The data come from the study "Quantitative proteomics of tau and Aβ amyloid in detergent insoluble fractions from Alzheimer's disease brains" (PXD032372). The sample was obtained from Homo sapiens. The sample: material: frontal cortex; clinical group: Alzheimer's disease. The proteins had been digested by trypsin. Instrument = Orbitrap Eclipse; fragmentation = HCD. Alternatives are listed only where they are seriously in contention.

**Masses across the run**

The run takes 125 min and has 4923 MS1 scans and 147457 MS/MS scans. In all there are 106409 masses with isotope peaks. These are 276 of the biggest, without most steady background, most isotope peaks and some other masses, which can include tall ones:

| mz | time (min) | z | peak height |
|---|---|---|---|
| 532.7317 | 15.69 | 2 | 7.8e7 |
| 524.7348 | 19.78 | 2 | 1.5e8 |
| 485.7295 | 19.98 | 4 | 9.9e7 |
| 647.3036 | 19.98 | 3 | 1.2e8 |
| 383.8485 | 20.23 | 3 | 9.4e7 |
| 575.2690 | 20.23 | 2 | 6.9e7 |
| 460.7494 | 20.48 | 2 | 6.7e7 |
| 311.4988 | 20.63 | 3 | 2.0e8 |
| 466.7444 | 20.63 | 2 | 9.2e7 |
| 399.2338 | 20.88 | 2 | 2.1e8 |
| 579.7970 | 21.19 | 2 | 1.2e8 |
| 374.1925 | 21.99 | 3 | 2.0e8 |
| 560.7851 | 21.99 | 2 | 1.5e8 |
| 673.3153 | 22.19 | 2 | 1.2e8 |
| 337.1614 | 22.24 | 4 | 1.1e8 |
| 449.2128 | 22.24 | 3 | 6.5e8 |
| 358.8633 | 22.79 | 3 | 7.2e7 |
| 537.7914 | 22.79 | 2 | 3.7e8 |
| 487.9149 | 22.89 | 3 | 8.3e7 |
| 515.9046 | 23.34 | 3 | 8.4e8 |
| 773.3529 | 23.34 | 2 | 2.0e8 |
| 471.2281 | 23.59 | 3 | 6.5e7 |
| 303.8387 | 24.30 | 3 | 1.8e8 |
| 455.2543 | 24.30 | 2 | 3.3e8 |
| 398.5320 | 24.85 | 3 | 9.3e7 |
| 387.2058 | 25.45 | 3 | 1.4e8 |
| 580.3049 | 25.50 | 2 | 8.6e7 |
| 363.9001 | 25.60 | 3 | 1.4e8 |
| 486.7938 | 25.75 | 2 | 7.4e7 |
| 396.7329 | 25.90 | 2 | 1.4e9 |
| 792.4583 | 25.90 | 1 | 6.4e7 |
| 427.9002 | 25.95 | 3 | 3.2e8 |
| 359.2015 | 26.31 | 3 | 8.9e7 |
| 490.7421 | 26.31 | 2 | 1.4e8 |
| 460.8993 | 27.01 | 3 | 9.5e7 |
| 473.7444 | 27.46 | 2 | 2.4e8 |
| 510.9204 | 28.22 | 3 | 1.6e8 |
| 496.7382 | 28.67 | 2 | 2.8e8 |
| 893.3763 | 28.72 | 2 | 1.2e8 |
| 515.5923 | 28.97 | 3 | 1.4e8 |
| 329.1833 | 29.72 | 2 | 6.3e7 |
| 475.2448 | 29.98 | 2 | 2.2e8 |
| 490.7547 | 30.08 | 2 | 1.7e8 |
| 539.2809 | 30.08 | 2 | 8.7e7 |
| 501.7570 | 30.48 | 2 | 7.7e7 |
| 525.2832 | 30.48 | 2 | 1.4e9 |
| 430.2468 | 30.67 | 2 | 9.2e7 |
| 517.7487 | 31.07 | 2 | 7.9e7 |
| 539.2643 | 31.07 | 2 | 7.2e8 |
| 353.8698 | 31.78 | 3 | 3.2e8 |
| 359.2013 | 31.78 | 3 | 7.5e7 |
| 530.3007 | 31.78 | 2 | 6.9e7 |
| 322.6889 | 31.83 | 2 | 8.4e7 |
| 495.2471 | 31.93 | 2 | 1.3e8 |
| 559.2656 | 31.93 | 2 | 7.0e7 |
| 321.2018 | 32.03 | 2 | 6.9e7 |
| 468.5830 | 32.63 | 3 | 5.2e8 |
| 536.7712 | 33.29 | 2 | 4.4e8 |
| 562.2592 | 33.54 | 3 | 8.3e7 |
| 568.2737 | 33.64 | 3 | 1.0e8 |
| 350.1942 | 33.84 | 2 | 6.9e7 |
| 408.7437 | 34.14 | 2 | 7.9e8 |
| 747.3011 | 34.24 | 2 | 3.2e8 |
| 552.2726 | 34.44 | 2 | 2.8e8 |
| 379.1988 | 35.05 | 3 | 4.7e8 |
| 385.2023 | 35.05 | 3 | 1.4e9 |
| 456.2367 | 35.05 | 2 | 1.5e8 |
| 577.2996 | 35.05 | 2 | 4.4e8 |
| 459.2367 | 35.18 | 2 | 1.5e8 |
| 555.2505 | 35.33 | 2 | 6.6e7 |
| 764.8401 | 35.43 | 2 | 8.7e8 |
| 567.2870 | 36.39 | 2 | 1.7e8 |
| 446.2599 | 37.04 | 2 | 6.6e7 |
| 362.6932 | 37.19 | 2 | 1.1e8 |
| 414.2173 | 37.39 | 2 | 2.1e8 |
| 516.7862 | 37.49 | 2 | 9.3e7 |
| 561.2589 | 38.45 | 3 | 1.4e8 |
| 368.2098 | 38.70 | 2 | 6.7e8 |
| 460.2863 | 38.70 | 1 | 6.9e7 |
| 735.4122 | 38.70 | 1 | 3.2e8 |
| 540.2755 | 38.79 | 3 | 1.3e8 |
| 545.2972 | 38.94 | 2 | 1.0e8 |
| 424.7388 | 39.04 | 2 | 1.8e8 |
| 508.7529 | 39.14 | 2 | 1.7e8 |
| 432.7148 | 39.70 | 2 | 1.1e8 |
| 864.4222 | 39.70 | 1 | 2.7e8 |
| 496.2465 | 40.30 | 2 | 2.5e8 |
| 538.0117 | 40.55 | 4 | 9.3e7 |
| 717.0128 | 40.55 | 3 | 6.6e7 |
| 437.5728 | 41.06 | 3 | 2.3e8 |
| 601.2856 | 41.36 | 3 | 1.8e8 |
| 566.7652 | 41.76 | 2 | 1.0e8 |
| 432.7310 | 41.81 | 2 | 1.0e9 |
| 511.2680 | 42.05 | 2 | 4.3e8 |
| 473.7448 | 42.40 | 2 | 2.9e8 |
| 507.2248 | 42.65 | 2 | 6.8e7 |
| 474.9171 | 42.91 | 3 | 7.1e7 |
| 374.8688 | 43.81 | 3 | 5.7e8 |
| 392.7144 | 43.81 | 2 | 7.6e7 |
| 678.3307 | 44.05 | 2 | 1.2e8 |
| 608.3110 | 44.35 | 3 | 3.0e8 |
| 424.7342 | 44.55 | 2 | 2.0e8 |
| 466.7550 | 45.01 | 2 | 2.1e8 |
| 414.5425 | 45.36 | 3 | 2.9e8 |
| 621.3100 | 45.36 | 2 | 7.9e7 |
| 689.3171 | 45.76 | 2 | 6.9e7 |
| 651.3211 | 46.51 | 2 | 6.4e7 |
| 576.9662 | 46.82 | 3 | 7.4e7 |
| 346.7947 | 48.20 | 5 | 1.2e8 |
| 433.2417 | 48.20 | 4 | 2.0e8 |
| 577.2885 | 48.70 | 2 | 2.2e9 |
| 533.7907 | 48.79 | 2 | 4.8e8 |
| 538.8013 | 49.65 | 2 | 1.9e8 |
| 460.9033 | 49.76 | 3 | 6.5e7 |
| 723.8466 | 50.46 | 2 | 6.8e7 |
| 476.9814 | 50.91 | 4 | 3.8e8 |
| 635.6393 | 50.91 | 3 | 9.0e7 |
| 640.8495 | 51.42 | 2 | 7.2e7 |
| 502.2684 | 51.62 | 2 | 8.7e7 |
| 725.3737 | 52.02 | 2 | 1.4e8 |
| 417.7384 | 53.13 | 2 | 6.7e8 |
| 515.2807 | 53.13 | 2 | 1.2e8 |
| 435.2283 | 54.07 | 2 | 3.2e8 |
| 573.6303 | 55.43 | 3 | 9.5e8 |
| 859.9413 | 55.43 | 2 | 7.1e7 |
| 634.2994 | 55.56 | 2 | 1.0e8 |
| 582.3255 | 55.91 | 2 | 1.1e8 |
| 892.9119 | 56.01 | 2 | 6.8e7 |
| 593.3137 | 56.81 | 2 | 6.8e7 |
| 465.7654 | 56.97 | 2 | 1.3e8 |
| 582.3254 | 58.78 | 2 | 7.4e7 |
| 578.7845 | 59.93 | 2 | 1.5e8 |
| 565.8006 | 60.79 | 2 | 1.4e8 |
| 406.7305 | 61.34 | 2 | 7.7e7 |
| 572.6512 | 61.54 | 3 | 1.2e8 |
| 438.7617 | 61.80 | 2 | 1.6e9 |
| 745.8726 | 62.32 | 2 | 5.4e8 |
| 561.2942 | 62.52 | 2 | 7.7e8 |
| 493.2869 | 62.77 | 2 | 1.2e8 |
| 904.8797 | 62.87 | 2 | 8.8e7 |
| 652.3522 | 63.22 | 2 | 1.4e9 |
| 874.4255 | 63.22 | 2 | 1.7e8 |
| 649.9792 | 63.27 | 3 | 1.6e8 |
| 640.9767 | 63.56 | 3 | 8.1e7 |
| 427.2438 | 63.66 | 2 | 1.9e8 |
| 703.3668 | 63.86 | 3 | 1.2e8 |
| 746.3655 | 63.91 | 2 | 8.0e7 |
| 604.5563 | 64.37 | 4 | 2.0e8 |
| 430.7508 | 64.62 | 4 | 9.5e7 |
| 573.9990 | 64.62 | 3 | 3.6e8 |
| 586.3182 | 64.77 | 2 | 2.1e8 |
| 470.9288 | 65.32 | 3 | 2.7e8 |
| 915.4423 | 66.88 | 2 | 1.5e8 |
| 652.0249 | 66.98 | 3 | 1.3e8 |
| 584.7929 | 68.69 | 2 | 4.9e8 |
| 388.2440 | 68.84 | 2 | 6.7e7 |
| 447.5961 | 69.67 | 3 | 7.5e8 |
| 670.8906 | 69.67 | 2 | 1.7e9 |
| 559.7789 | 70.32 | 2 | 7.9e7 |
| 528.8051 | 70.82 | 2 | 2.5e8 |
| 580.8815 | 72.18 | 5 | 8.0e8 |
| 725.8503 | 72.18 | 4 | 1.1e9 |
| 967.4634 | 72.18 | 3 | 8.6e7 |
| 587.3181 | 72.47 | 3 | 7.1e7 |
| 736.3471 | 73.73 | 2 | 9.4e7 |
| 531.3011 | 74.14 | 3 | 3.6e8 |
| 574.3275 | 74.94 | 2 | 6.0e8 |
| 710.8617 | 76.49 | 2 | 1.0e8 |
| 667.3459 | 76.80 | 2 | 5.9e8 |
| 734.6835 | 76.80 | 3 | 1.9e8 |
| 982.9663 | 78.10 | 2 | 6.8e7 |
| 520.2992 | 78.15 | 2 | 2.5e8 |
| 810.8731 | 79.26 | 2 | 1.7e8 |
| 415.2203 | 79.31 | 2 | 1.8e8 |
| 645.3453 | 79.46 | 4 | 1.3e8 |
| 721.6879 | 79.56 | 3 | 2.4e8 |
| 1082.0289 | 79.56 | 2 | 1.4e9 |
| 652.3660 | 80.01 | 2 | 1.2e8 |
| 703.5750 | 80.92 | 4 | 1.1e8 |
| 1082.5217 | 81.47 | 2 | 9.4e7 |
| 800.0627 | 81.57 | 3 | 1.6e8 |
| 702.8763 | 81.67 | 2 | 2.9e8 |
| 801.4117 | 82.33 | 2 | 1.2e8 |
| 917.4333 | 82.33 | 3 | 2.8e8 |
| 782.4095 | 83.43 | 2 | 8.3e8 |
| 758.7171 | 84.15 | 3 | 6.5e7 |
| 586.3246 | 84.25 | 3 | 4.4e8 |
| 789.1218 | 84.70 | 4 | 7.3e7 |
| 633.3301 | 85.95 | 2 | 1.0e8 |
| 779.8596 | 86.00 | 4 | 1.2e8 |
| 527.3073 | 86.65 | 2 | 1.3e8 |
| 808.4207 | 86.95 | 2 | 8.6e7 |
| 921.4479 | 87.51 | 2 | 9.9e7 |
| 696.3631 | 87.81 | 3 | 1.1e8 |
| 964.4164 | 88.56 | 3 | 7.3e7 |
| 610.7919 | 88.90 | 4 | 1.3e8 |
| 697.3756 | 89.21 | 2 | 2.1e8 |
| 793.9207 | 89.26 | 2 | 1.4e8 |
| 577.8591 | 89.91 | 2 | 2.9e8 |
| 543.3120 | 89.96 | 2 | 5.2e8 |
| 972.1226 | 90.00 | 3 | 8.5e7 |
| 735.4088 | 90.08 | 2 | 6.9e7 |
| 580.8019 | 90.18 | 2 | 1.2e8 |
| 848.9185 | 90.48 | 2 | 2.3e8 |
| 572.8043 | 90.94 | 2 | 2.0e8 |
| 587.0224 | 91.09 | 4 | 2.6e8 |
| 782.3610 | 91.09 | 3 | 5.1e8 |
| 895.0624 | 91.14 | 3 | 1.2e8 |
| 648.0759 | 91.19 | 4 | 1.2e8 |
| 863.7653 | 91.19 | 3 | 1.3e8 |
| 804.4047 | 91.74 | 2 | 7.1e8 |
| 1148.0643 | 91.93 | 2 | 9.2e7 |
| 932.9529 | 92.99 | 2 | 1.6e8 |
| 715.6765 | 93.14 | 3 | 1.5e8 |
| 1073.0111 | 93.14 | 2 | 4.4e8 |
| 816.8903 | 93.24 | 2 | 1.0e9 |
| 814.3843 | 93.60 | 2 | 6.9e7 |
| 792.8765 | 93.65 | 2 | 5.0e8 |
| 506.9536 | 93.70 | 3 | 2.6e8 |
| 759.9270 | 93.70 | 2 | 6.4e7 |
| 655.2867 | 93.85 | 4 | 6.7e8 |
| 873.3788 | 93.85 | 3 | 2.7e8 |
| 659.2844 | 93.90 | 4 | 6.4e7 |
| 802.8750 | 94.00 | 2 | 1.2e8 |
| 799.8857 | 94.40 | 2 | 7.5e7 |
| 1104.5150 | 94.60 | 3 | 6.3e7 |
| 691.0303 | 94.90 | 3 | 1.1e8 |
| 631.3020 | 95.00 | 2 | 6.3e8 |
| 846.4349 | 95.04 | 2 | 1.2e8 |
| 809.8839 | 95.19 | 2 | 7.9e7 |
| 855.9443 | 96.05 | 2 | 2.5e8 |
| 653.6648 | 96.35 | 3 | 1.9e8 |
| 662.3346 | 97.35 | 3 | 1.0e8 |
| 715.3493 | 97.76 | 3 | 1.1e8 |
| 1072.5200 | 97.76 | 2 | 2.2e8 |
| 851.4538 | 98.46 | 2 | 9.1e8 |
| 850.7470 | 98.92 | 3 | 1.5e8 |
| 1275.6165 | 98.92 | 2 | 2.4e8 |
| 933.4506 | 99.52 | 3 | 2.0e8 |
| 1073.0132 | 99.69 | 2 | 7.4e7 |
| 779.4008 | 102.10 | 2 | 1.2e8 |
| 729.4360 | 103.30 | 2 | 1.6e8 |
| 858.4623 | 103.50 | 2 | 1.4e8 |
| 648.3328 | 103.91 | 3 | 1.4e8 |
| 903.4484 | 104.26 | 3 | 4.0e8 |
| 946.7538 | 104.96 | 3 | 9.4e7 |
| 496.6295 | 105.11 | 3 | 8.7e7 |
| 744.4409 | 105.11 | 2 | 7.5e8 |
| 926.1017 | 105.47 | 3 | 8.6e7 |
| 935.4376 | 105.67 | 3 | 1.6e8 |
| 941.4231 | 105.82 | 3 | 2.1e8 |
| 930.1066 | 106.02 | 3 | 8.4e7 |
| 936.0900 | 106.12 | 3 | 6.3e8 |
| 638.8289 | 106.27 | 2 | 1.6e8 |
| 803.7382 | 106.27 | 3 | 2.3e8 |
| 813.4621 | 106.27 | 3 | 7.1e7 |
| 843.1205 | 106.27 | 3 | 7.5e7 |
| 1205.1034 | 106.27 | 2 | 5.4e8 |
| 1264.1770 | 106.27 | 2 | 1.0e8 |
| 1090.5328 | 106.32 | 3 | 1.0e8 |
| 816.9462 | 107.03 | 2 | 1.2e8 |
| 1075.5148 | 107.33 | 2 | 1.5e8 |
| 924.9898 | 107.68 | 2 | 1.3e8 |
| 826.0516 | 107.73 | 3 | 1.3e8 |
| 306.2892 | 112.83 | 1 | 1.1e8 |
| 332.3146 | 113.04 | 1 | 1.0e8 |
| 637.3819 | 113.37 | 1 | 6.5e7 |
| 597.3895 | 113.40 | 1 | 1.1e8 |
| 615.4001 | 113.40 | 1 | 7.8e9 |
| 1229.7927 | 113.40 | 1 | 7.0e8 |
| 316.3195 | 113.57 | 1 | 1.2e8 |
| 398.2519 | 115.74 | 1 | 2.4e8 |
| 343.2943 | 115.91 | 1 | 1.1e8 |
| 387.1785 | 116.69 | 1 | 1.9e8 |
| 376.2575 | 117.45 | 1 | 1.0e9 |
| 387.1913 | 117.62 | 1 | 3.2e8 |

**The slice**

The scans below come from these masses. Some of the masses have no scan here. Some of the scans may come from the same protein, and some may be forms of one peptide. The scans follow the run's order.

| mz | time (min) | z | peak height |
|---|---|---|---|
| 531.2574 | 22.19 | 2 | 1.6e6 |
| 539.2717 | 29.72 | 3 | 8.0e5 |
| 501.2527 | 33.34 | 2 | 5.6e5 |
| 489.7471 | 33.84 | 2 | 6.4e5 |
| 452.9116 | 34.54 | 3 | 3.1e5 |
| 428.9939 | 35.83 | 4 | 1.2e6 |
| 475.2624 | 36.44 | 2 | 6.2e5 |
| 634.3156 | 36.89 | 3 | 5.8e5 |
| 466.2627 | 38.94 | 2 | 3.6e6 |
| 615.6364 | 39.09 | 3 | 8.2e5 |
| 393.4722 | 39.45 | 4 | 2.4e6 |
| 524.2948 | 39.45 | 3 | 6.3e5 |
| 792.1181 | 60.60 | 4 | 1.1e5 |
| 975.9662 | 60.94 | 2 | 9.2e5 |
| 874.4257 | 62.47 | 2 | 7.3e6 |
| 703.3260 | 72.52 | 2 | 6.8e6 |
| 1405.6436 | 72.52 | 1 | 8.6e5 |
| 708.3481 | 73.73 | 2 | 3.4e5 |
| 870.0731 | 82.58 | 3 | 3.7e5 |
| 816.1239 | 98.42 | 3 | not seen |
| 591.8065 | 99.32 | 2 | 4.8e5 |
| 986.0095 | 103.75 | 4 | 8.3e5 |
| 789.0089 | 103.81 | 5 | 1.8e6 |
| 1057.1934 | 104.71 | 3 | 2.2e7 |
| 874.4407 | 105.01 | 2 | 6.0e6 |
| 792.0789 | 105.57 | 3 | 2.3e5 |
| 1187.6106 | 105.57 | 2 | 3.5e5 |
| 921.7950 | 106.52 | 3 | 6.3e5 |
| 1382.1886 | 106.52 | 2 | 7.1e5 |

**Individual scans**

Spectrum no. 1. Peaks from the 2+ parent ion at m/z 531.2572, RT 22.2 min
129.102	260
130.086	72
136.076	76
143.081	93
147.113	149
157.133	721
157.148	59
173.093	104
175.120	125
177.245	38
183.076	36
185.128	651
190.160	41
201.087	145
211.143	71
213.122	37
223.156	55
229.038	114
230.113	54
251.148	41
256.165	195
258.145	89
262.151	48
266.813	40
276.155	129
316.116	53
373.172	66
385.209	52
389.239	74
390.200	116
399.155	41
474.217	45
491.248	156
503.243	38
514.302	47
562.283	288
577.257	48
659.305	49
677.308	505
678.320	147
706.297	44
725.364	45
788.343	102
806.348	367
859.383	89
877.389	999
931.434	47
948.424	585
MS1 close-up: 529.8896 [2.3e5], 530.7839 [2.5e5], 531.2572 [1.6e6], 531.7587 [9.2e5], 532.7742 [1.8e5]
What it could be:
1) LAAEDATNEK (prob. 0.99)
Protein: Neurofilament light polypeptide (NEFL, P07196)
Peak assignments:
y1: 147.11
y2: 276.16
y3: 390.20
y4: 491.25
y5: 562.28
y6: 677.31
y7: 806.35
y8: 877.39
y9: 948.42
b2: 185.13
b3: 256.17
b4: 385.21
y1-H2O: 129.10
y1-NH3: 130.09
y2-H2O: 258.15
y3-NH3: 373.17
y4-NH3: 474.22
y6-H2O: 659.31
y7-H2O: 788.34
y8-H2O: 859.38
a2: 157.13
int AA: 143.08
int AT: 173.09
int AE-H2O: 183.08
int AE: 201.09
int AED: 316.12

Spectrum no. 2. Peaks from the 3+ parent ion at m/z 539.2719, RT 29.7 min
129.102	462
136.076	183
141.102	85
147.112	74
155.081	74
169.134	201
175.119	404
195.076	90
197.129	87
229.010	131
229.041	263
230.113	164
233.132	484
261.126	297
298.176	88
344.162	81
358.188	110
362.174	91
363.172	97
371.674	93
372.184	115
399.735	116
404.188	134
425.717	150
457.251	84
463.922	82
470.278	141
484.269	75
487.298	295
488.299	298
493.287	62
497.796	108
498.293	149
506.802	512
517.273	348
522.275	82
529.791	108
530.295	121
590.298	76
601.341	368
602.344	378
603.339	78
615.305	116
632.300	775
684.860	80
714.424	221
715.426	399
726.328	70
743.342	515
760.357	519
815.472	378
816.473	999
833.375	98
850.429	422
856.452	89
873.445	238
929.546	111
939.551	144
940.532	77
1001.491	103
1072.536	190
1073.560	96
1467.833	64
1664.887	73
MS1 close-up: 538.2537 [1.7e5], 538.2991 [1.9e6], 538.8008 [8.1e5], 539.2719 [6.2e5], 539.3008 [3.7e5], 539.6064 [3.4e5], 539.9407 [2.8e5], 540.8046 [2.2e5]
What it could be:
1) TQEK[Carbamidomethyl]AQLQDLNDR (prob. 0.40)
2) TQE[Carbamidomethyl]KAQLQDLNDR (prob. 0.30)
Protein: Neurofilament light polypeptide (NEFL, P07196), if the peptide is right
Peak assignments for the first candidate:
y1: 175.12
y3: 404.19
y4: 517.27
y5: 632.30
y6: 760.36
y7: 873.45
y8: 1001.49
y9: 1072.54
b2: 230.11
b5: 615.31
b6^2: 372.18
b7: 856.45
y6-H2O^2: 371.67

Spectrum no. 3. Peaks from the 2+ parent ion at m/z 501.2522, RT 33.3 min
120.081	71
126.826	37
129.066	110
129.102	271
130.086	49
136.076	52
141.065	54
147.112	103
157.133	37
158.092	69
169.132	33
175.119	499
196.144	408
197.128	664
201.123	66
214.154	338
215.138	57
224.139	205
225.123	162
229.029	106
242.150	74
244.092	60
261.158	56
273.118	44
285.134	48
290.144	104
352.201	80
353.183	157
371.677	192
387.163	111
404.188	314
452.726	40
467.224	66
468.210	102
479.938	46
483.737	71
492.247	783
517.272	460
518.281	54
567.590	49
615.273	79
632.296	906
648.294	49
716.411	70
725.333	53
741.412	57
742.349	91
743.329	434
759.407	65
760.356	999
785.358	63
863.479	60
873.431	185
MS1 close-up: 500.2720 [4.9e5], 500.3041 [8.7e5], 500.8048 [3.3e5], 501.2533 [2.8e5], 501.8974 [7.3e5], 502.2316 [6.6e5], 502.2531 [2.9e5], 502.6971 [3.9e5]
What it could be:
1) QLQDLNDR (prob. 0.99)
Protein: Neurofilament light polypeptide (NEFL, P07196)
Peak assignments:
y1: 175.12
y2: 290.14
y3: 404.19
y4: 517.27
y5: 632.30
y6: 760.36
y7: 873.43
b2: 242.15
y1-NH3: 158.09
y2-NH3: 273.12
y3-NH3: 387.16
y5-NH3: 615.27
y6-H2O: 742.35
y6-NH3: 743.33
y6-H2O^2: 371.68
b2-H2O: 224.14
b2-NH3: 225.12
b3-H2O: 352.20
b3-NH3: 353.18
b4-H2O: 467.22
b4-NH3: 468.21
a2: 214.15
p-H2O^2: 492.25
int QD: 244.09

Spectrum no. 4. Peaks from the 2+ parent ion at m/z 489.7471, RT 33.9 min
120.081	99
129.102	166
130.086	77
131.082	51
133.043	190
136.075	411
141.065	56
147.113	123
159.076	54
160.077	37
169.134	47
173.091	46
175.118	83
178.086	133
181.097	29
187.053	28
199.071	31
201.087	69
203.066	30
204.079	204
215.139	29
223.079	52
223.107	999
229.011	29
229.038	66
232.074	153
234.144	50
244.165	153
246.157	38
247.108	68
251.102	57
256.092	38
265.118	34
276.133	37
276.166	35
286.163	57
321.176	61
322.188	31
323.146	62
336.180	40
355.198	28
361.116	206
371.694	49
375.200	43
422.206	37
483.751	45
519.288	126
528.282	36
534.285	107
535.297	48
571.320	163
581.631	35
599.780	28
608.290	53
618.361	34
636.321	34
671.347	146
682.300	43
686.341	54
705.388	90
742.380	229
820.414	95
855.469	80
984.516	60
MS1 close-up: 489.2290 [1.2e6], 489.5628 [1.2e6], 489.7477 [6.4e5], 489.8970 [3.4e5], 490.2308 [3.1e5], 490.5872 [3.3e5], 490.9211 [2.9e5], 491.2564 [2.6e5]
What it could be:
1) ASDSVFQPK (prob. 0.99)
Protein: Protein prune homolog 2 (PRUNE2, Q8WUY3)
Peak assignments:
y1: 147.11
y2: 244.17
y4: 519.29
y5: 618.36
y6: 705.39
y7: 820.41
b2: 159.08
y1-H2O: 129.10
y1-NH3: 130.09
y3-NH3: 355.20
b2-H2O: 141.07
b3-H2O: 256.09
a2: 131.08
imm. F: 120.08
Probable second peptide in the scan: SYC[Carbamidomethyl]AEIAHNVSSK (3+, m/z 489.23): y2 234.14, b2 251.10, y3 321.18, y5 534.29, y6 671.35, y7 742.38, y8 855.47, y9 984.52

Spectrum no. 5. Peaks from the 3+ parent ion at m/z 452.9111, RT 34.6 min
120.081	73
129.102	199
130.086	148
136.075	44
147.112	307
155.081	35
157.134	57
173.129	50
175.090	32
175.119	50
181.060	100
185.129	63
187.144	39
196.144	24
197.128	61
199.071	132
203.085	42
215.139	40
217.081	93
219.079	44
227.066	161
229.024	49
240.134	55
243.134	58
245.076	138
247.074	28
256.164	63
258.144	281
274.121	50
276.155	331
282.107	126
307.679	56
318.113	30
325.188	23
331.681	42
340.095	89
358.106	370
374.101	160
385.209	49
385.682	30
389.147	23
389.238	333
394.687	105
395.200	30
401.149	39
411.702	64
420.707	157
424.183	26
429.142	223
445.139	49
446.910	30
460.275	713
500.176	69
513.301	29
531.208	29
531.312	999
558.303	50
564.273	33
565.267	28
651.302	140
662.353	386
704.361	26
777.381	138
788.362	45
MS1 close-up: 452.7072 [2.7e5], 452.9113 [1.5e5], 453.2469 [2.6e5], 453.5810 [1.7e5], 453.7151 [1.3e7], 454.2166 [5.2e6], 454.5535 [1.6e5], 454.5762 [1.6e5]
What it could be:
1) QLTLLHSSTNSR (prob. 0.90)
Protein: Protein prune homolog 2 (PRUNE2, Q8WUY3)
Peak assignments:
y1: 175.12
y5: 564.27
y6: 651.30
y7: 788.36
y7^2: 394.69
y10^2: 558.30
y7-H2O^2: 385.68
b3-H2O: 325.19
p-H2O^3: 446.91
Probable second peptide in the scan: EDMAALEK (2+, m/z 453.71): y1 147.11, b2 245.08, y2 276.16, y3 389.24, y4 460.28, y5 531.31, y6 662.35, y7 777.38

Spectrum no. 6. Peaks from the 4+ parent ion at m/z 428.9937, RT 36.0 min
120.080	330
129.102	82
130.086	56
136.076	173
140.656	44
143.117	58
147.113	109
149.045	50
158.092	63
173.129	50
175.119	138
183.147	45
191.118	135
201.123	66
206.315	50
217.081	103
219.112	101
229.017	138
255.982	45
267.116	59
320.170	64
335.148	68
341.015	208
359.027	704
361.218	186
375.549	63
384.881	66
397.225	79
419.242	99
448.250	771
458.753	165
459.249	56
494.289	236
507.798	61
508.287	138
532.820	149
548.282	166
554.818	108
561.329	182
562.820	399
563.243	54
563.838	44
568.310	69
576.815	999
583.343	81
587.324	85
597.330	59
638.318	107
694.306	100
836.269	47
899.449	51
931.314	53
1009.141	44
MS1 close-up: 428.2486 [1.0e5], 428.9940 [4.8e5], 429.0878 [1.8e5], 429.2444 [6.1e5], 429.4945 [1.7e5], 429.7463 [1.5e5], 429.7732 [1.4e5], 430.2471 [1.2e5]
What it could be:
1) RYVETPR[Methyl]VHISSVR (prob. 0.85)
Protein: Neurofilament light polypeptide (NEFL, P07196)
Peak assignments:
y1: 175.12
y3: 361.22
y4: 448.25
y5: 561.33
y9^2: 532.82
y10^2: 583.34
b2: 320.17
b3: 419.24
b4: 548.28
b7^2: 458.75
b8^2: 508.29
b9^2: 576.82
b9^3: 384.88
y1-NH3: 158.09
int IS-CO: 173.13
int IS: 201.12
imm. Y: 136.08

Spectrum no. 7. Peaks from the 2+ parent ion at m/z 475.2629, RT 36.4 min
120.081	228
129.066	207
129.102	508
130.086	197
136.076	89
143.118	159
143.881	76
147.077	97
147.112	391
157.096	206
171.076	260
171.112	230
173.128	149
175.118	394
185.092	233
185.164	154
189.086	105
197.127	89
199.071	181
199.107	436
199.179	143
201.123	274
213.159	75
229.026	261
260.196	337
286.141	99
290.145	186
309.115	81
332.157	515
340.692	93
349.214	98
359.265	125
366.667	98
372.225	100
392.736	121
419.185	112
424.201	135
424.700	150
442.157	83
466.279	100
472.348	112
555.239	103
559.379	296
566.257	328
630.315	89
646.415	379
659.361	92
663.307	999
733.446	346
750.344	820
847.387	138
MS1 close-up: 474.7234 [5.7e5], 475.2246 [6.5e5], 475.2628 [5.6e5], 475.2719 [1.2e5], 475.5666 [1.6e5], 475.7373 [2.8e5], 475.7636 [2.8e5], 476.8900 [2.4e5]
What it could be:
1) ESSSSLVLK (prob. 0.99)
Protein: Protein prune homolog 2 (PRUNE2, Q8WUY3)
Peak assignments:
y1: 147.11
y2: 260.20
y3: 359.27
y4: 472.35
y5: 559.38
y6: 646.42
y7: 733.45
y1-H2O: 129.10
y1-NH3: 130.09
b2-H2O: 199.07
a2: 189.09
Probable second peptide in the scan: TPSPFEDR (2+, m/z 474.72): y1 175.12, b2 199.11, b3 286.14, y2 290.15, y3 419.19, y4 566.26, y5 663.31, y6 750.34, y7 847.39

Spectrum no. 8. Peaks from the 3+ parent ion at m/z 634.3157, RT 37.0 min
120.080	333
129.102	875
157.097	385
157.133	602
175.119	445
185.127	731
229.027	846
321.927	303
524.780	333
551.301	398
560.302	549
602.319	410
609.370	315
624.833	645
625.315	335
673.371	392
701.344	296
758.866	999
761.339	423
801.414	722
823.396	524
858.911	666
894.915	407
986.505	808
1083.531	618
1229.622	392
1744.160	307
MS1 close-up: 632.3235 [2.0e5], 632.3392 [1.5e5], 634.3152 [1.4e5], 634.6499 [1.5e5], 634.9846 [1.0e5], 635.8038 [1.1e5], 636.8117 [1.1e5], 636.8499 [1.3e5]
What it could be:
1) LAAEDATNEK[Carbamidomethyl]QALQGER (prob. 0.40)
2) LAAEDATNE[Carbamidomethyl]KQALQGER (prob. 0.30)
Protein: Neurofilament light polypeptide (NEFL, P07196), if the peptide is right
Peak assignments for the first candidate:
y1: 175.12
y5: 602.32
y6: 673.37
y7: 801.41
y10: 1229.62
y12^2: 701.34
y13^2: 758.87
y14^2: 823.40
y15^2: 858.91
b2: 185.13
a2: 157.13

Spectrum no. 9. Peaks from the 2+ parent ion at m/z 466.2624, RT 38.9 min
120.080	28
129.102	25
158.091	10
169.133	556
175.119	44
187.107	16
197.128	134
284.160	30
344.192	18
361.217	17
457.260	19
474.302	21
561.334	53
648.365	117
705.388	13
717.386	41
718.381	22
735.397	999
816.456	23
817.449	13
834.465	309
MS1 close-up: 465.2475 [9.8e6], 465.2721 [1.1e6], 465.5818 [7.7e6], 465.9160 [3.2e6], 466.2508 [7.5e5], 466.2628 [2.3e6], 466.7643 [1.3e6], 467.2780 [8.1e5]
What it could be:
1) PVSSSLSVR (prob. 0.99)
Protein: Neurofilament light polypeptide (NEFL, P07196)
Peak assignments:
y1: 175.12
y3: 361.22
y4: 474.30
y5: 561.33
y6: 648.37
y7: 735.40
y8: 834.47
b2: 197.13
b3: 284.16
y1-NH3: 158.09
y3-NH3: 344.19
y7-H2O: 717.39
y8-H2O: 816.46
a2: 169.13
p-H2O^2: 457.26
int VS: 187.11

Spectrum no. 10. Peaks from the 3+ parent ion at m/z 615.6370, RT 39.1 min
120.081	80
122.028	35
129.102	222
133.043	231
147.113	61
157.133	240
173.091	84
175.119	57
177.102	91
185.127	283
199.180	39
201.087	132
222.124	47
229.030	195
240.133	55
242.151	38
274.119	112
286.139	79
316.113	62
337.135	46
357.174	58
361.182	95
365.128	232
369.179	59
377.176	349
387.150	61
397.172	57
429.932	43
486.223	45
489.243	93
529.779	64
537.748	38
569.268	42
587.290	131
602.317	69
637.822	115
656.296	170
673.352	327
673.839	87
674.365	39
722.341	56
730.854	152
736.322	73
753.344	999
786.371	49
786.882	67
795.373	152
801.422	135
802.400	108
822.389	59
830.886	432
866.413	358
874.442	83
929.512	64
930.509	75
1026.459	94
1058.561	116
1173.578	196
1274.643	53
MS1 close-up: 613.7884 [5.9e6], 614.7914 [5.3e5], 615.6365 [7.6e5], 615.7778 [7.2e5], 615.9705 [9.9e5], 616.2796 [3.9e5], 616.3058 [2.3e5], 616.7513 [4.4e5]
Compared with scan 1, this peptide measures about 783.39 Da heavier. Recurring here: that scan's b2. Moved by the same mass: that scan's y3 to 1173.58 (y10 here), y4 to 1274.64 (y11 here).
What it could be:
1) LAAEDATN[Deamidated]EKQALQGER (prob. 0.99)
Protein: Neurofilament light polypeptide (NEFL, P07196)
Peak assignments:
y1: 175.12
y3: 361.18
y4: 489.24
y5: 602.32
y6: 673.35
y7: 801.42
y8: 929.51
y9: 1058.56
y9^2: 529.78
y10: 1173.58
y10^2: 587.29
y11: 1274.64
y11^2: 637.82
y13^2: 730.85
y14^2: 795.37
y15^2: 830.89
y16^2: 866.41
b2: 185.13
y13-NH3^2: 722.34
y14-H2O^2: 786.37
y15-NH3^2: 822.39
b10-H2O: 1026.46
a2: 157.13
int AT: 173.09
int AE: 201.09
int LQ: 242.15
int AED: 316.11
int AAED: 387.15
y8+i: 930.51

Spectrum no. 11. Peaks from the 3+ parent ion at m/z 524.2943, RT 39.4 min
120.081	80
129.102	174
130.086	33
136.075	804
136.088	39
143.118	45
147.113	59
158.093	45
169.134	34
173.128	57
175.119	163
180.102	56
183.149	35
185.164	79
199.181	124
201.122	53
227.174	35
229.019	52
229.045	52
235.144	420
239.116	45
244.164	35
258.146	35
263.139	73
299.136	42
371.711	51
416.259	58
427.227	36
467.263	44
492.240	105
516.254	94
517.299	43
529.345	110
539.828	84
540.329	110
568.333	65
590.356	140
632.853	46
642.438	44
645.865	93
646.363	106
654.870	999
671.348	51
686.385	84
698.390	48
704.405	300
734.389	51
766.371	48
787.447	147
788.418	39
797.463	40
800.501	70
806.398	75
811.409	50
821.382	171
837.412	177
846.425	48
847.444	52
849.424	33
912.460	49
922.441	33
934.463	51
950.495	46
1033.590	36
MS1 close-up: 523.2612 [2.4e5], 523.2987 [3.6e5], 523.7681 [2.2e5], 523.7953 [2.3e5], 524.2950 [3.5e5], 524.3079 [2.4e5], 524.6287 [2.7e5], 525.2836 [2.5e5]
What it could be:
1) YVETPR[Dimethyl]VHISSVR (prob. 0.85)
Protein: Neurofilament light polypeptide (NEFL, P07196)
Peak assignments:
y1: 175.12
y6: 698.39
y7: 797.46
y9^2: 539.83
y10^2: 590.36
y11^2: 654.87
y12^2: 704.41
b2: 263.14
y1-NH3: 158.09
y11-H2O^2: 645.87
y11-NH3^2: 646.36
a2: 235.14
int IS-CO: 173.13
int IS: 201.12
imm. Y: 136.08
y9^2+i: 540.33

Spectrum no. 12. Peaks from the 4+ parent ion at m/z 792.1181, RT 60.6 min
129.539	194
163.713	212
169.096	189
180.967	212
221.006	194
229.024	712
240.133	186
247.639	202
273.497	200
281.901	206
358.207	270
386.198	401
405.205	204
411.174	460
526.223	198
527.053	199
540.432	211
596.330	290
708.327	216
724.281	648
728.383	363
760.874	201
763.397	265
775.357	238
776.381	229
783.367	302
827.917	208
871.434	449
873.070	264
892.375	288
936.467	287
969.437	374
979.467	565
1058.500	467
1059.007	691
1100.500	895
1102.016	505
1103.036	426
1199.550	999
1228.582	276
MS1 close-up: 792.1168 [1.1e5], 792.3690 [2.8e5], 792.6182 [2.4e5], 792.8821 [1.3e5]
What it could be:
1) DTHSPDAPAASGTSESEALISHLDKQDTER (prob. 0.90)
Protein: Protein prune homolog 2 (PRUNE2, Q8WUY3)
Peak assignments:
y3: 405.21
y6: 776.38
y10: 1228.58
y13^2: 763.40
y14^2: 827.92
y15^2: 871.43
y17^2: 979.47
y19^2: 1058.50
y20^2: 1102.02
b7: 724.28
b8^2: 411.17
b9: 892.38
b20^2: 969.44
int APA: 240.13
y19^2+i: 1059.01

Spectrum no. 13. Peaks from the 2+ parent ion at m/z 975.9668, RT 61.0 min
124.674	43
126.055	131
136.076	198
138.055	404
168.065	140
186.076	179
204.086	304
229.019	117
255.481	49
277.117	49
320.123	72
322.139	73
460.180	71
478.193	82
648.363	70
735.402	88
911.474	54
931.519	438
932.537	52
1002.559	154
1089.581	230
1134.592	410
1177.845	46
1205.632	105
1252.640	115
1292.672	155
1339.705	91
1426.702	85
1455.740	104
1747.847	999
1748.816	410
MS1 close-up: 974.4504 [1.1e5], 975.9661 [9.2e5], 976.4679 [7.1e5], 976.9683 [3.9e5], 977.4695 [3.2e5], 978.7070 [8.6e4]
What it could be:
1) SAYSSYSAPVSSSLSVR with O-linked sugar of composition HexNAc1 (+203.079 Da); the site is not settled (prob. 0.90)
Protein: Neurofilament light polypeptide (NEFL, P07196)
Peak assignments:
y6: 648.36
y7: 735.40
y9: 931.52
y10: 1002.56
y11: 1089.58
y12: 1252.64
y13: 1339.71
y14: 1426.70
b3: 322.14
b5-H2O: 478.19
ox HexNAc fragment: 138.06
ox HexNAc-2H2O: 168.07
ox HexNAc-H2O: 186.08
ox HexNAc: 204.09
Y0: 1747.85
imm. Y: 136.08

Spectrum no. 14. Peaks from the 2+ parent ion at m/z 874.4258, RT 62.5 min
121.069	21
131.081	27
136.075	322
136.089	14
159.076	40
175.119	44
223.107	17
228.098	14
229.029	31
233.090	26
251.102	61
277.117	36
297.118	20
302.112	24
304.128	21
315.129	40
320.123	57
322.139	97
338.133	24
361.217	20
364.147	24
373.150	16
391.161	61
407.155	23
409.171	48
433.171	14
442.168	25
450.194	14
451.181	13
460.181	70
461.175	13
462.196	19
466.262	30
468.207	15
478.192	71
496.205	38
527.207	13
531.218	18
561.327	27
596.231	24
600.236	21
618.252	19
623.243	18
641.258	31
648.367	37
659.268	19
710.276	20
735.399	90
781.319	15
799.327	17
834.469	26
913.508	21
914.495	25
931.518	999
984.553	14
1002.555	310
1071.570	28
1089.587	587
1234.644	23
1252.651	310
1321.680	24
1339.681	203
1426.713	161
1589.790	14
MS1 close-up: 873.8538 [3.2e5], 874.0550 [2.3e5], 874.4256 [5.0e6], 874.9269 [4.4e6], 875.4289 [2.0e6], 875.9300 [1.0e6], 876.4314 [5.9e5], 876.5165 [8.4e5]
Compared with scan 9, the neutral mass is about 816.33 Da heavier. Shared peaks include that scan's y1, y3, y5, y6, y7 and y8.
What it could be:
1) SAYSSYSAPVSSSLSVR (prob. 0.99)
Protein: Neurofilament light polypeptide (NEFL, P07196)
Peak assignments:
y1: 175.12
y3: 361.22
y5: 561.33
y6: 648.37
y7: 735.40
y8: 834.47
y9: 931.52
y9^2: 466.26
y10: 1002.56
y11: 1089.59
y12: 1252.65
y13: 1339.68
y14: 1426.71
y15: 1589.79
b2: 159.08
b3: 322.14
b4: 409.17
b5: 496.21
b6: 659.27
y9-H2O: 913.51
y9-NH3: 914.50
y10-H2O: 984.55
y11-H2O: 1071.57
y12-H2O: 1234.64
y13-H2O: 1321.68
b3-H2O: 304.13
b4-H2O: 391.16
b5-H2O: 478.19
b6-H2O: 641.26
b8-H2O: 799.33
a2: 131.08
a5: 468.21
int YS-CO: 223.11
int YS-H2O: 233.09
int YS: 251.10
int YSS-H2O: 320.12
int YSS: 338.13
imm. Y: 136.08

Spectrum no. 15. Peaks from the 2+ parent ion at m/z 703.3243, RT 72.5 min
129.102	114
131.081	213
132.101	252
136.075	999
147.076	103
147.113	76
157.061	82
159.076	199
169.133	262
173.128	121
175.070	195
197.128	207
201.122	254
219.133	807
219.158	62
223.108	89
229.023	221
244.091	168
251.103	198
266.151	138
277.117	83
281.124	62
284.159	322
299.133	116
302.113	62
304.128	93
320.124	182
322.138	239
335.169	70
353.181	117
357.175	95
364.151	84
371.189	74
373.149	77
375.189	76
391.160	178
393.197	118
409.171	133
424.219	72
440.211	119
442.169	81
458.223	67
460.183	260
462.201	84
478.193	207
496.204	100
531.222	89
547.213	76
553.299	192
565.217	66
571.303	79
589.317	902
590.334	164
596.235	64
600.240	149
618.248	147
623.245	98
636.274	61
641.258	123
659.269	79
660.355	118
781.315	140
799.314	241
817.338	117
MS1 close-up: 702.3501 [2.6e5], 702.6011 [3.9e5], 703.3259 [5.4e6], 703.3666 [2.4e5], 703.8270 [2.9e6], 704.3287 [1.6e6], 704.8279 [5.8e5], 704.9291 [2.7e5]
Against scan 14, the neutral mass is about 342.20 Da lighter. The peaks in common include scan 14's b2, b3, b4, b5 and b6. Moved by the same mass: scan 14's y7 to 393.20 (y4 here), y9 to 589.32 (y6 here), y10 to 660.36 (y7 here).
What it could be:
1) SAYSSYSAPVSSSL (prob. 0.99)
Protein: Neurofilament light polypeptide (NEFL, P07196)
Peak assignments:
y1: 132.10
y2: 219.13
y4: 393.20
y6: 589.32
y7: 660.36
b2: 159.08
b3: 322.14
b4: 409.17
b5: 496.20
b6: 659.27
b8: 817.34
y2-H2O: 201.12
y4-H2O: 375.19
y6-H2O: 571.30
b3-H2O: 304.13
b4-H2O: 391.16
b5-H2O: 478.19
b6-H2O: 641.26
a2: 131.08
int SS-CO: 147.08
int SS-H2O: 157.06
int PV-CO: 169.13
int SS: 175.07
int PV: 197.13
int YS-CO: 223.11
int YS: 251.10
int PVS-H2O: 266.15
int PVS: 284.16
int PVSS: 371.19
int PVSSS: 458.22
imm. Y: 136.08

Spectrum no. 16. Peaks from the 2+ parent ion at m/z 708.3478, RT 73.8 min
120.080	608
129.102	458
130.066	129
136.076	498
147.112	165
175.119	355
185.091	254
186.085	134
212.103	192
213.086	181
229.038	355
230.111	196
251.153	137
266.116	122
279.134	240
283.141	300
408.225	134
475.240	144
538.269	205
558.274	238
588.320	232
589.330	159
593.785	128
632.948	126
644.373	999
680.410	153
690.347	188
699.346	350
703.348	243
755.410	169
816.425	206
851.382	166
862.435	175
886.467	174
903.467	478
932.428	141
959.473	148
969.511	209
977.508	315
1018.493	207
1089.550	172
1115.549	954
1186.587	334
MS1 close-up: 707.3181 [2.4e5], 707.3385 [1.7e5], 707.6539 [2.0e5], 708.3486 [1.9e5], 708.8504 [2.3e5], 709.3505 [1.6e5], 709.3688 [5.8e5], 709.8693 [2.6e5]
What it could be:
1) QTAPDSLDLWNR (prob. 0.99)
Protein: Protein prune homolog 2 (PRUNE2, Q8WUY3)
Peak assignments:
y1: 175.12
y3: 475.24
y4: 588.32
y5: 703.35
y6: 816.43
y7: 903.47
y8: 1018.49
y9: 1115.55
y9^2: 558.27
y10: 1186.59
y10^2: 593.79
b2: 230.11
b2-H2O: 212.10
b2-NH3: 213.09
b3-H2O: 283.14
p-H2O^2: 699.35

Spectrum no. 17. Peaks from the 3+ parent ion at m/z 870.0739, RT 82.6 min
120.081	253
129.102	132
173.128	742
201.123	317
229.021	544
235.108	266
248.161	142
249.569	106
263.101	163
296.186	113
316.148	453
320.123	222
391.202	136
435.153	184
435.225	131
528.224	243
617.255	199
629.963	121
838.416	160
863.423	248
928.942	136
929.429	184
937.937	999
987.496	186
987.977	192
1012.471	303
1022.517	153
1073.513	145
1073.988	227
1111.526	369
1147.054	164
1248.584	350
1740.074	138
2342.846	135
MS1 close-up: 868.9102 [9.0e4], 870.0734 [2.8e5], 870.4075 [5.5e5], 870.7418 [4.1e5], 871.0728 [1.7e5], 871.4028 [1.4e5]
What it could be:
1) SLDFGDVPIDSDVHVSSTC[Carbamidomethyl]SEITK (prob. 0.90)
Protein: Protein prune homolog 2 (PRUNE2, Q8WUY3)
Peak assignments:
y2: 248.16
y9: 1012.47
y10: 1111.53
y11: 1248.58
y17^2: 937.94
y18^2: 987.50
y20^2: 1073.51
y21^2: 1147.05
b2: 201.12
b3: 316.15
y1-H2O: 129.10
y17-H2O^2: 928.94
y17-NH3^2: 929.43
b6-H2O: 617.26
a2: 173.13
int DF-CO: 235.11
int DF: 263.10
int DFG: 320.12
int DFGD: 435.15
imm. F: 120.08

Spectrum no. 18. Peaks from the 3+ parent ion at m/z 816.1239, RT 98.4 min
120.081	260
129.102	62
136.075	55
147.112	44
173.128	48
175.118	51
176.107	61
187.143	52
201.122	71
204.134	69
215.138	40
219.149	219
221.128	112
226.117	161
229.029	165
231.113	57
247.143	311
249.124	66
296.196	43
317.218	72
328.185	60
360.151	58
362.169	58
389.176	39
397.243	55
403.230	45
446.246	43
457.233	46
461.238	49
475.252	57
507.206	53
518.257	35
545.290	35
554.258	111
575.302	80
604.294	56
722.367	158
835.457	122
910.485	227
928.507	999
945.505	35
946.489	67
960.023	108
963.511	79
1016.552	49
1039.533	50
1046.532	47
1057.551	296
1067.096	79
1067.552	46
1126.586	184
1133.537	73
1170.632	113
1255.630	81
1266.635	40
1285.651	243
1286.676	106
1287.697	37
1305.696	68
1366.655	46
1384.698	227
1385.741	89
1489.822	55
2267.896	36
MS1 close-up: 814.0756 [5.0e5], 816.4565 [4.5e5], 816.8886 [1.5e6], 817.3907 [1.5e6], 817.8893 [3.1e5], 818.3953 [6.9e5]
What it could be:
1) LSITLVGSSVLASEDKTLESAVVK (prob. 0.90)
Protein: Protein prune homolog 2 (PRUNE2, Q8WUY3)
Peak assignments:
y1: 147.11
y3^2: 173.13
y12: 1305.70
y14: 1489.82
y18^2: 910.49
y19^2: 960.02
y20^2: 1016.55
y21^2: 1067.10
b2: 201.12
y1-H2O: 129.10
y12-H2O: 1287.70
b3-H2O: 296.20
b4-H2O: 397.24
b19-H2O^2: 963.51
Probable second peptide in the scan: FTEEYQLFEELGK (2+, m/z 816.89): y2 204.13, b2 249.12, y3 317.22, b4 507.21, y5 575.30, y6 722.37, y7 835.46

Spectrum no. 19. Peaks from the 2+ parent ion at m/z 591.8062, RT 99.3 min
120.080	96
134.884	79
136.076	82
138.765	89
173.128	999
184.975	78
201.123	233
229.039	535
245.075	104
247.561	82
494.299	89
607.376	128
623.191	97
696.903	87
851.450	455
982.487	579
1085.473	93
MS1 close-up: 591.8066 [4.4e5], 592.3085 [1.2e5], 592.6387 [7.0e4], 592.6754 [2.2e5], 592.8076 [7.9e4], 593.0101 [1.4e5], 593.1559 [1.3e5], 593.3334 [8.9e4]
What it could be:
1) SLMDEISFLK (prob. 0.90)
Protein: Neurofilament light polypeptide (NEFL, P07196)
Peak assignments:
y4: 494.30
y5: 607.38
y7: 851.45
y8: 982.49
b2: 201.12
a2: 173.13
int DE: 245.08
imm. F: 120.08

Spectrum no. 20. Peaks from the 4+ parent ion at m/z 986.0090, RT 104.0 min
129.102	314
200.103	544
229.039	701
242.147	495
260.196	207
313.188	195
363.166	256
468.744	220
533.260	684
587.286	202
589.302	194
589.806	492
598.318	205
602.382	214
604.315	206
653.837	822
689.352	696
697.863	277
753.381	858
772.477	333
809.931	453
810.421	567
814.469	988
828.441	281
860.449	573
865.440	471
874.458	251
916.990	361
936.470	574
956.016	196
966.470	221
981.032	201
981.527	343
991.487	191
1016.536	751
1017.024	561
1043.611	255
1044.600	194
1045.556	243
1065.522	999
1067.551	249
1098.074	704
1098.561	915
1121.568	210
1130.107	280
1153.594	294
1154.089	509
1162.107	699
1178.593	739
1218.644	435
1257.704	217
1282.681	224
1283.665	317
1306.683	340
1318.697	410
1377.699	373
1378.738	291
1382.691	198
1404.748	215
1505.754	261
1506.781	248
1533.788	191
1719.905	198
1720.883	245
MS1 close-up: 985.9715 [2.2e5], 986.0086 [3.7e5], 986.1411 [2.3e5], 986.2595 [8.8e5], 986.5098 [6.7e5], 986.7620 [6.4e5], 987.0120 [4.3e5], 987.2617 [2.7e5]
What it could be:
1) KVHEEEIAELQAQIQYAQISVEM[Oxidation]DVTKPDLSAALK (prob. 0.99)
Protein: Neurofilament light polypeptide (NEFL, P07196)
Peak assignments:
y2: 260.20
y6: 602.38
y8: 814.47
y10: 1043.61
y12: 1257.70
y13: 1404.75
y14: 1533.79
y16: 1719.91
y16^2: 860.45
y17^2: 916.99
y18^2: 981.03
y19^2: 1016.54
y20^2: 1098.07
y21^2: 1162.11
y22^2: 1218.64
y23^2: 1282.68
b7: 865.44
b8: 936.47
b8^2: 468.74
b9: 1065.52
b9^2: 533.26
b10: 1178.59
b10^2: 589.81
b11: 1306.68
b11^2: 653.84
b12: 1377.70
b12^2: 689.35
b13: 1505.75
b13^2: 753.38
b14^2: 809.93
y1-H2O: 129.10
y21-NH3^2: 1153.59
p-H2O^4: 981.53
int QA: 200.10
int LQA: 313.19
int QYA: 363.17
y21-NH3^2+i: 1154.09

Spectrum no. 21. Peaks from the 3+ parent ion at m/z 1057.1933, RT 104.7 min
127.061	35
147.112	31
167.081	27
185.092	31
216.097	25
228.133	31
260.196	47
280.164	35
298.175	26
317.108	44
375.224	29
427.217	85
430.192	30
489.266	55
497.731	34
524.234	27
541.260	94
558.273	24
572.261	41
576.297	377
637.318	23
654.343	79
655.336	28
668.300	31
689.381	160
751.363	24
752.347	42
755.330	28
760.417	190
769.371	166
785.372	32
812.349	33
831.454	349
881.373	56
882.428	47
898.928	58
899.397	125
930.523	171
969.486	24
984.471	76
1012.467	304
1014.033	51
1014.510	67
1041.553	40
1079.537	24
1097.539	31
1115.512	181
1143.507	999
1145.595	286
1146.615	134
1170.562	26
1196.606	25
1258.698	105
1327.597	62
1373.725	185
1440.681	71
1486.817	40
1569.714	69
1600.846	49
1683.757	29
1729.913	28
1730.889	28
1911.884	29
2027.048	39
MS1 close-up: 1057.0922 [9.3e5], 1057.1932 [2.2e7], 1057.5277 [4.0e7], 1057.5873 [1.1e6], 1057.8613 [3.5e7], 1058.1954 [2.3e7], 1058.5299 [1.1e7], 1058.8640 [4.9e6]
What it could be:
1) RSYSSSSGSLMPSLENLDLSQVAAISNDLK (prob. 0.99)
Protein: Neurofilament light polypeptide (NEFL, P07196)
Peak assignments:
y1: 147.11
y2: 260.20
y3: 375.22
y4: 489.27
y5: 576.30
y6: 689.38
y7: 760.42
y8: 831.45
y9: 930.52
y12: 1258.70
y13: 1373.73
y14: 1486.82
y15: 1600.85
y16: 1729.91
y19: 2027.05
y19^2: 1014.03
b6: 668.30
b7: 755.33
b8: 812.35
b10: 1012.47
b11: 1143.51
b11^2: 572.26
b13: 1327.60
b14: 1440.68
b15: 1569.71
b15^2: 785.37
b16: 1683.76
b17^2: 898.93
b18: 1911.88
y10-NH3: 1041.55
b9-H2O: 881.37
b10-H2O^2: 497.73
a10: 984.47
a11: 1115.51
int PS-H2O: 167.08
int PS: 185.09
int SQ: 216.10
int NL: 228.13
int PSL-H2O: 280.16
int PSL: 298.18
int SND: 317.11
int PSLE: 427.22
int ISND: 430.19
int PSLEN: 541.26
int PSLENL: 654.34

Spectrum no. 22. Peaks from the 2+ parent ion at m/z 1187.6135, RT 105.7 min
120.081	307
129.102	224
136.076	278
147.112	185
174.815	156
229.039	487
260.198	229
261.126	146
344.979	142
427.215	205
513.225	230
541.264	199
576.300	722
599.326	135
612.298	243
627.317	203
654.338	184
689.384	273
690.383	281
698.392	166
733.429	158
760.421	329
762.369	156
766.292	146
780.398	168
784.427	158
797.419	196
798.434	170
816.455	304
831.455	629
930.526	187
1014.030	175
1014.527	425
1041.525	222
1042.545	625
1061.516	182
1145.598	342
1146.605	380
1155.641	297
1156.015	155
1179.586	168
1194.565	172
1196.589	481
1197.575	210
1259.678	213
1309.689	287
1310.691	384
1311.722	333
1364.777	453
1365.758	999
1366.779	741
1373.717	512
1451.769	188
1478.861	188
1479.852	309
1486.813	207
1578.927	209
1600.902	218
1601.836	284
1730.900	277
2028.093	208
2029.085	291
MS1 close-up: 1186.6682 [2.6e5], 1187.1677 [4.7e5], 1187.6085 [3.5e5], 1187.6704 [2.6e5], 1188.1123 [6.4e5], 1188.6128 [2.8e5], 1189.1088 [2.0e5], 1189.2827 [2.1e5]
Against scan 21, this peptide measures about 795.35 Da lighter. The peaks in common include that scan's y5, y6, y7, y8, y9, y13, y14 and y19^2.
What it could be:
1) SLM[Oxidation]PSLENLDLSQVAAISNDLK (prob. 0.95)
Protein: Neurofilament light polypeptide (NEFL, P07196)
Peak assignments:
y1: 147.11
y2: 260.20
y5: 576.30
y6: 689.38
y7: 760.42
y8: 831.46
y9: 930.53
y11: 1145.60
y13: 1373.72
y14: 1486.81
y19^2: 1014.03
y1-H2O: 129.10
b6-H2O: 627.32
int PSLEN: 541.26
y11+i: 1146.61

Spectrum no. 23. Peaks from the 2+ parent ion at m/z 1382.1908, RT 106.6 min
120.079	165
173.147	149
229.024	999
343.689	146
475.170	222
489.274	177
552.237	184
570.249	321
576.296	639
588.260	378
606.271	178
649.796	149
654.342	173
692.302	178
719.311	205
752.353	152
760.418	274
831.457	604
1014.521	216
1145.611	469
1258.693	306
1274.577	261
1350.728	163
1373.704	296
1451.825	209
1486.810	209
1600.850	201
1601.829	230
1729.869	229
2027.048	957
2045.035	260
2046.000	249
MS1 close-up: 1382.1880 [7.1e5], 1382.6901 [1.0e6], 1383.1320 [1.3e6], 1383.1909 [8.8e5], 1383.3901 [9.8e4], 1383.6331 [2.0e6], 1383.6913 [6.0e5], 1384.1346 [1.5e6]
Relative to scan 21, the neutral mass is about 406.19 Da lighter. Shared peaks include that scan's y5, y7, y8, y12, y13, y14, y15 and y19. Shifted by that mass: scan 21's b10 to 606.27 (b7 here).
What it could be:
1) SSSSGSLMPSLENLDLSQVAAISNDLK (prob. 0.90)
Protein: Neurofilament light polypeptide (NEFL, P07196)
Peak assignments:
y4: 489.27
y5: 576.30
y7: 760.42
y8: 831.46
y11: 1145.61
y12: 1258.69
y13: 1373.70
y14: 1486.81
y15: 1600.85
y16: 1729.87
y19: 2027.05
b7: 606.27
b6-H2O: 475.17
b7-H2O: 588.26
b8-H2O: 719.31
int PSLENL: 654.34

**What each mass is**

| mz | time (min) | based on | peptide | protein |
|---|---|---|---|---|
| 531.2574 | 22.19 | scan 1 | LAAEDATNEK | NEFL |
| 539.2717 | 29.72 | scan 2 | TQEK[Carbamidomethyl]AQLQDLNDR (only a guess) | NEFL, if the peptide is right |
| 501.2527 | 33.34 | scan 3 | QLQDLNDR | NEFL |
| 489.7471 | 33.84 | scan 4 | ASDSVFQPK | PRUNE2 |
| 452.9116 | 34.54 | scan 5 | QLTLLHSSTNSR | PRUNE2 |
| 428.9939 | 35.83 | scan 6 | RYVETPR[Methyl]VHISSVR | NEFL |
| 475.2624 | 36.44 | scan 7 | ESSSSLVLK | PRUNE2 |
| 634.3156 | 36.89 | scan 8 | LAAEDATNEK[Carbamidomethyl]QALQGER (only a guess) | NEFL, if the peptide is right |
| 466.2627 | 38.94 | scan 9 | PVSSSLSVR | NEFL |
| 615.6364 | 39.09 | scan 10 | LAAEDATN[Deamidated]EKQALQGER | NEFL |
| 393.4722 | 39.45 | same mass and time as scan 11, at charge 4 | YVETPR[Dimethyl]VHISSVR | NEFL |
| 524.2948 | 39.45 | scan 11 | YVETPR[Dimethyl]VHISSVR | NEFL |
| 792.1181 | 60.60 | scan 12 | DTHSPDAPAASGTSESEALISHLDKQDTER | PRUNE2 |
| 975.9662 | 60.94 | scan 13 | SAYSSYSAPVSSSLSVR with O-linked sugar of composition HexNAc1 (+203.079 Da) (unlocalised) | NEFL |
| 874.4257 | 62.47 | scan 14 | SAYSSYSAPVSSSLSVR | NEFL |
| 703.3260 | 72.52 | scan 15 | SAYSSYSAPVSSSL | NEFL |
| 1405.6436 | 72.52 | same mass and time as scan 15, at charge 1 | SAYSSYSAPVSSSL | NEFL |
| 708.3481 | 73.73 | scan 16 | QTAPDSLDLWNR | PRUNE2 |
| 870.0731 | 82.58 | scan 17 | SLDFGDVPIDSDVHVSSTC[Carbamidomethyl]SEITK | PRUNE2 |
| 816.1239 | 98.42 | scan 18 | LSITLVGSSVLASEDKTLESAVVK | PRUNE2 |
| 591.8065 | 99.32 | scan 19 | SLMDEISFLK | NEFL |
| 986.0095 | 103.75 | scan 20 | KVHEEEIAELQAQIQYAQISVEM[Oxidation]DVTKPDLSAALK | NEFL |
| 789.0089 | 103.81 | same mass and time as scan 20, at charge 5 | KVHEEEIAELQAQIQYAQISVEM[Oxidation]DVTKPDLSAALK | NEFL |
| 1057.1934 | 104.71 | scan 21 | RSYSSSSGSLMPSLENLDLSQVAAISNDLK | NEFL |
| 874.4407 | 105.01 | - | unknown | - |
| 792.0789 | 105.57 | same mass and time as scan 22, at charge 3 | SLM[Oxidation]PSLENLDLSQVAAISNDLK | NEFL |
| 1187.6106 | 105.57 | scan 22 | SLM[Oxidation]PSLENLDLSQVAAISNDLK | NEFL |
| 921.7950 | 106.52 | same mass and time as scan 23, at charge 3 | SSSSGSLMPSLENLDLSQVAAISNDLK | NEFL |
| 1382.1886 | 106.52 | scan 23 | SSSSGSLMPSLENLDLSQVAAISNDLK | NEFL |

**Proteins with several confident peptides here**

- Scans 1, 3, 6, 9, 10, 11, 13, 14, 15, 19, 20, 21, 22 and 23: 13 peptides of Neurofilament light polypeptide (NEFL, P07196). These scans cover residues 17-30, 38-84, 93-100, 148-164 and 215-259 of its 543 residues. Scans 2 and 8 may belong here too.
- Scans 4, 5, 7, 12, 16, 17 and 18: 7 peptides of Protein prune homolog 2 (PRUNE2, Q8WUY3). These scans cover residues 103-126, 142-150, 698-706, 1094-1117, 1261-1290 and 1488-1511 of its 3088 residues.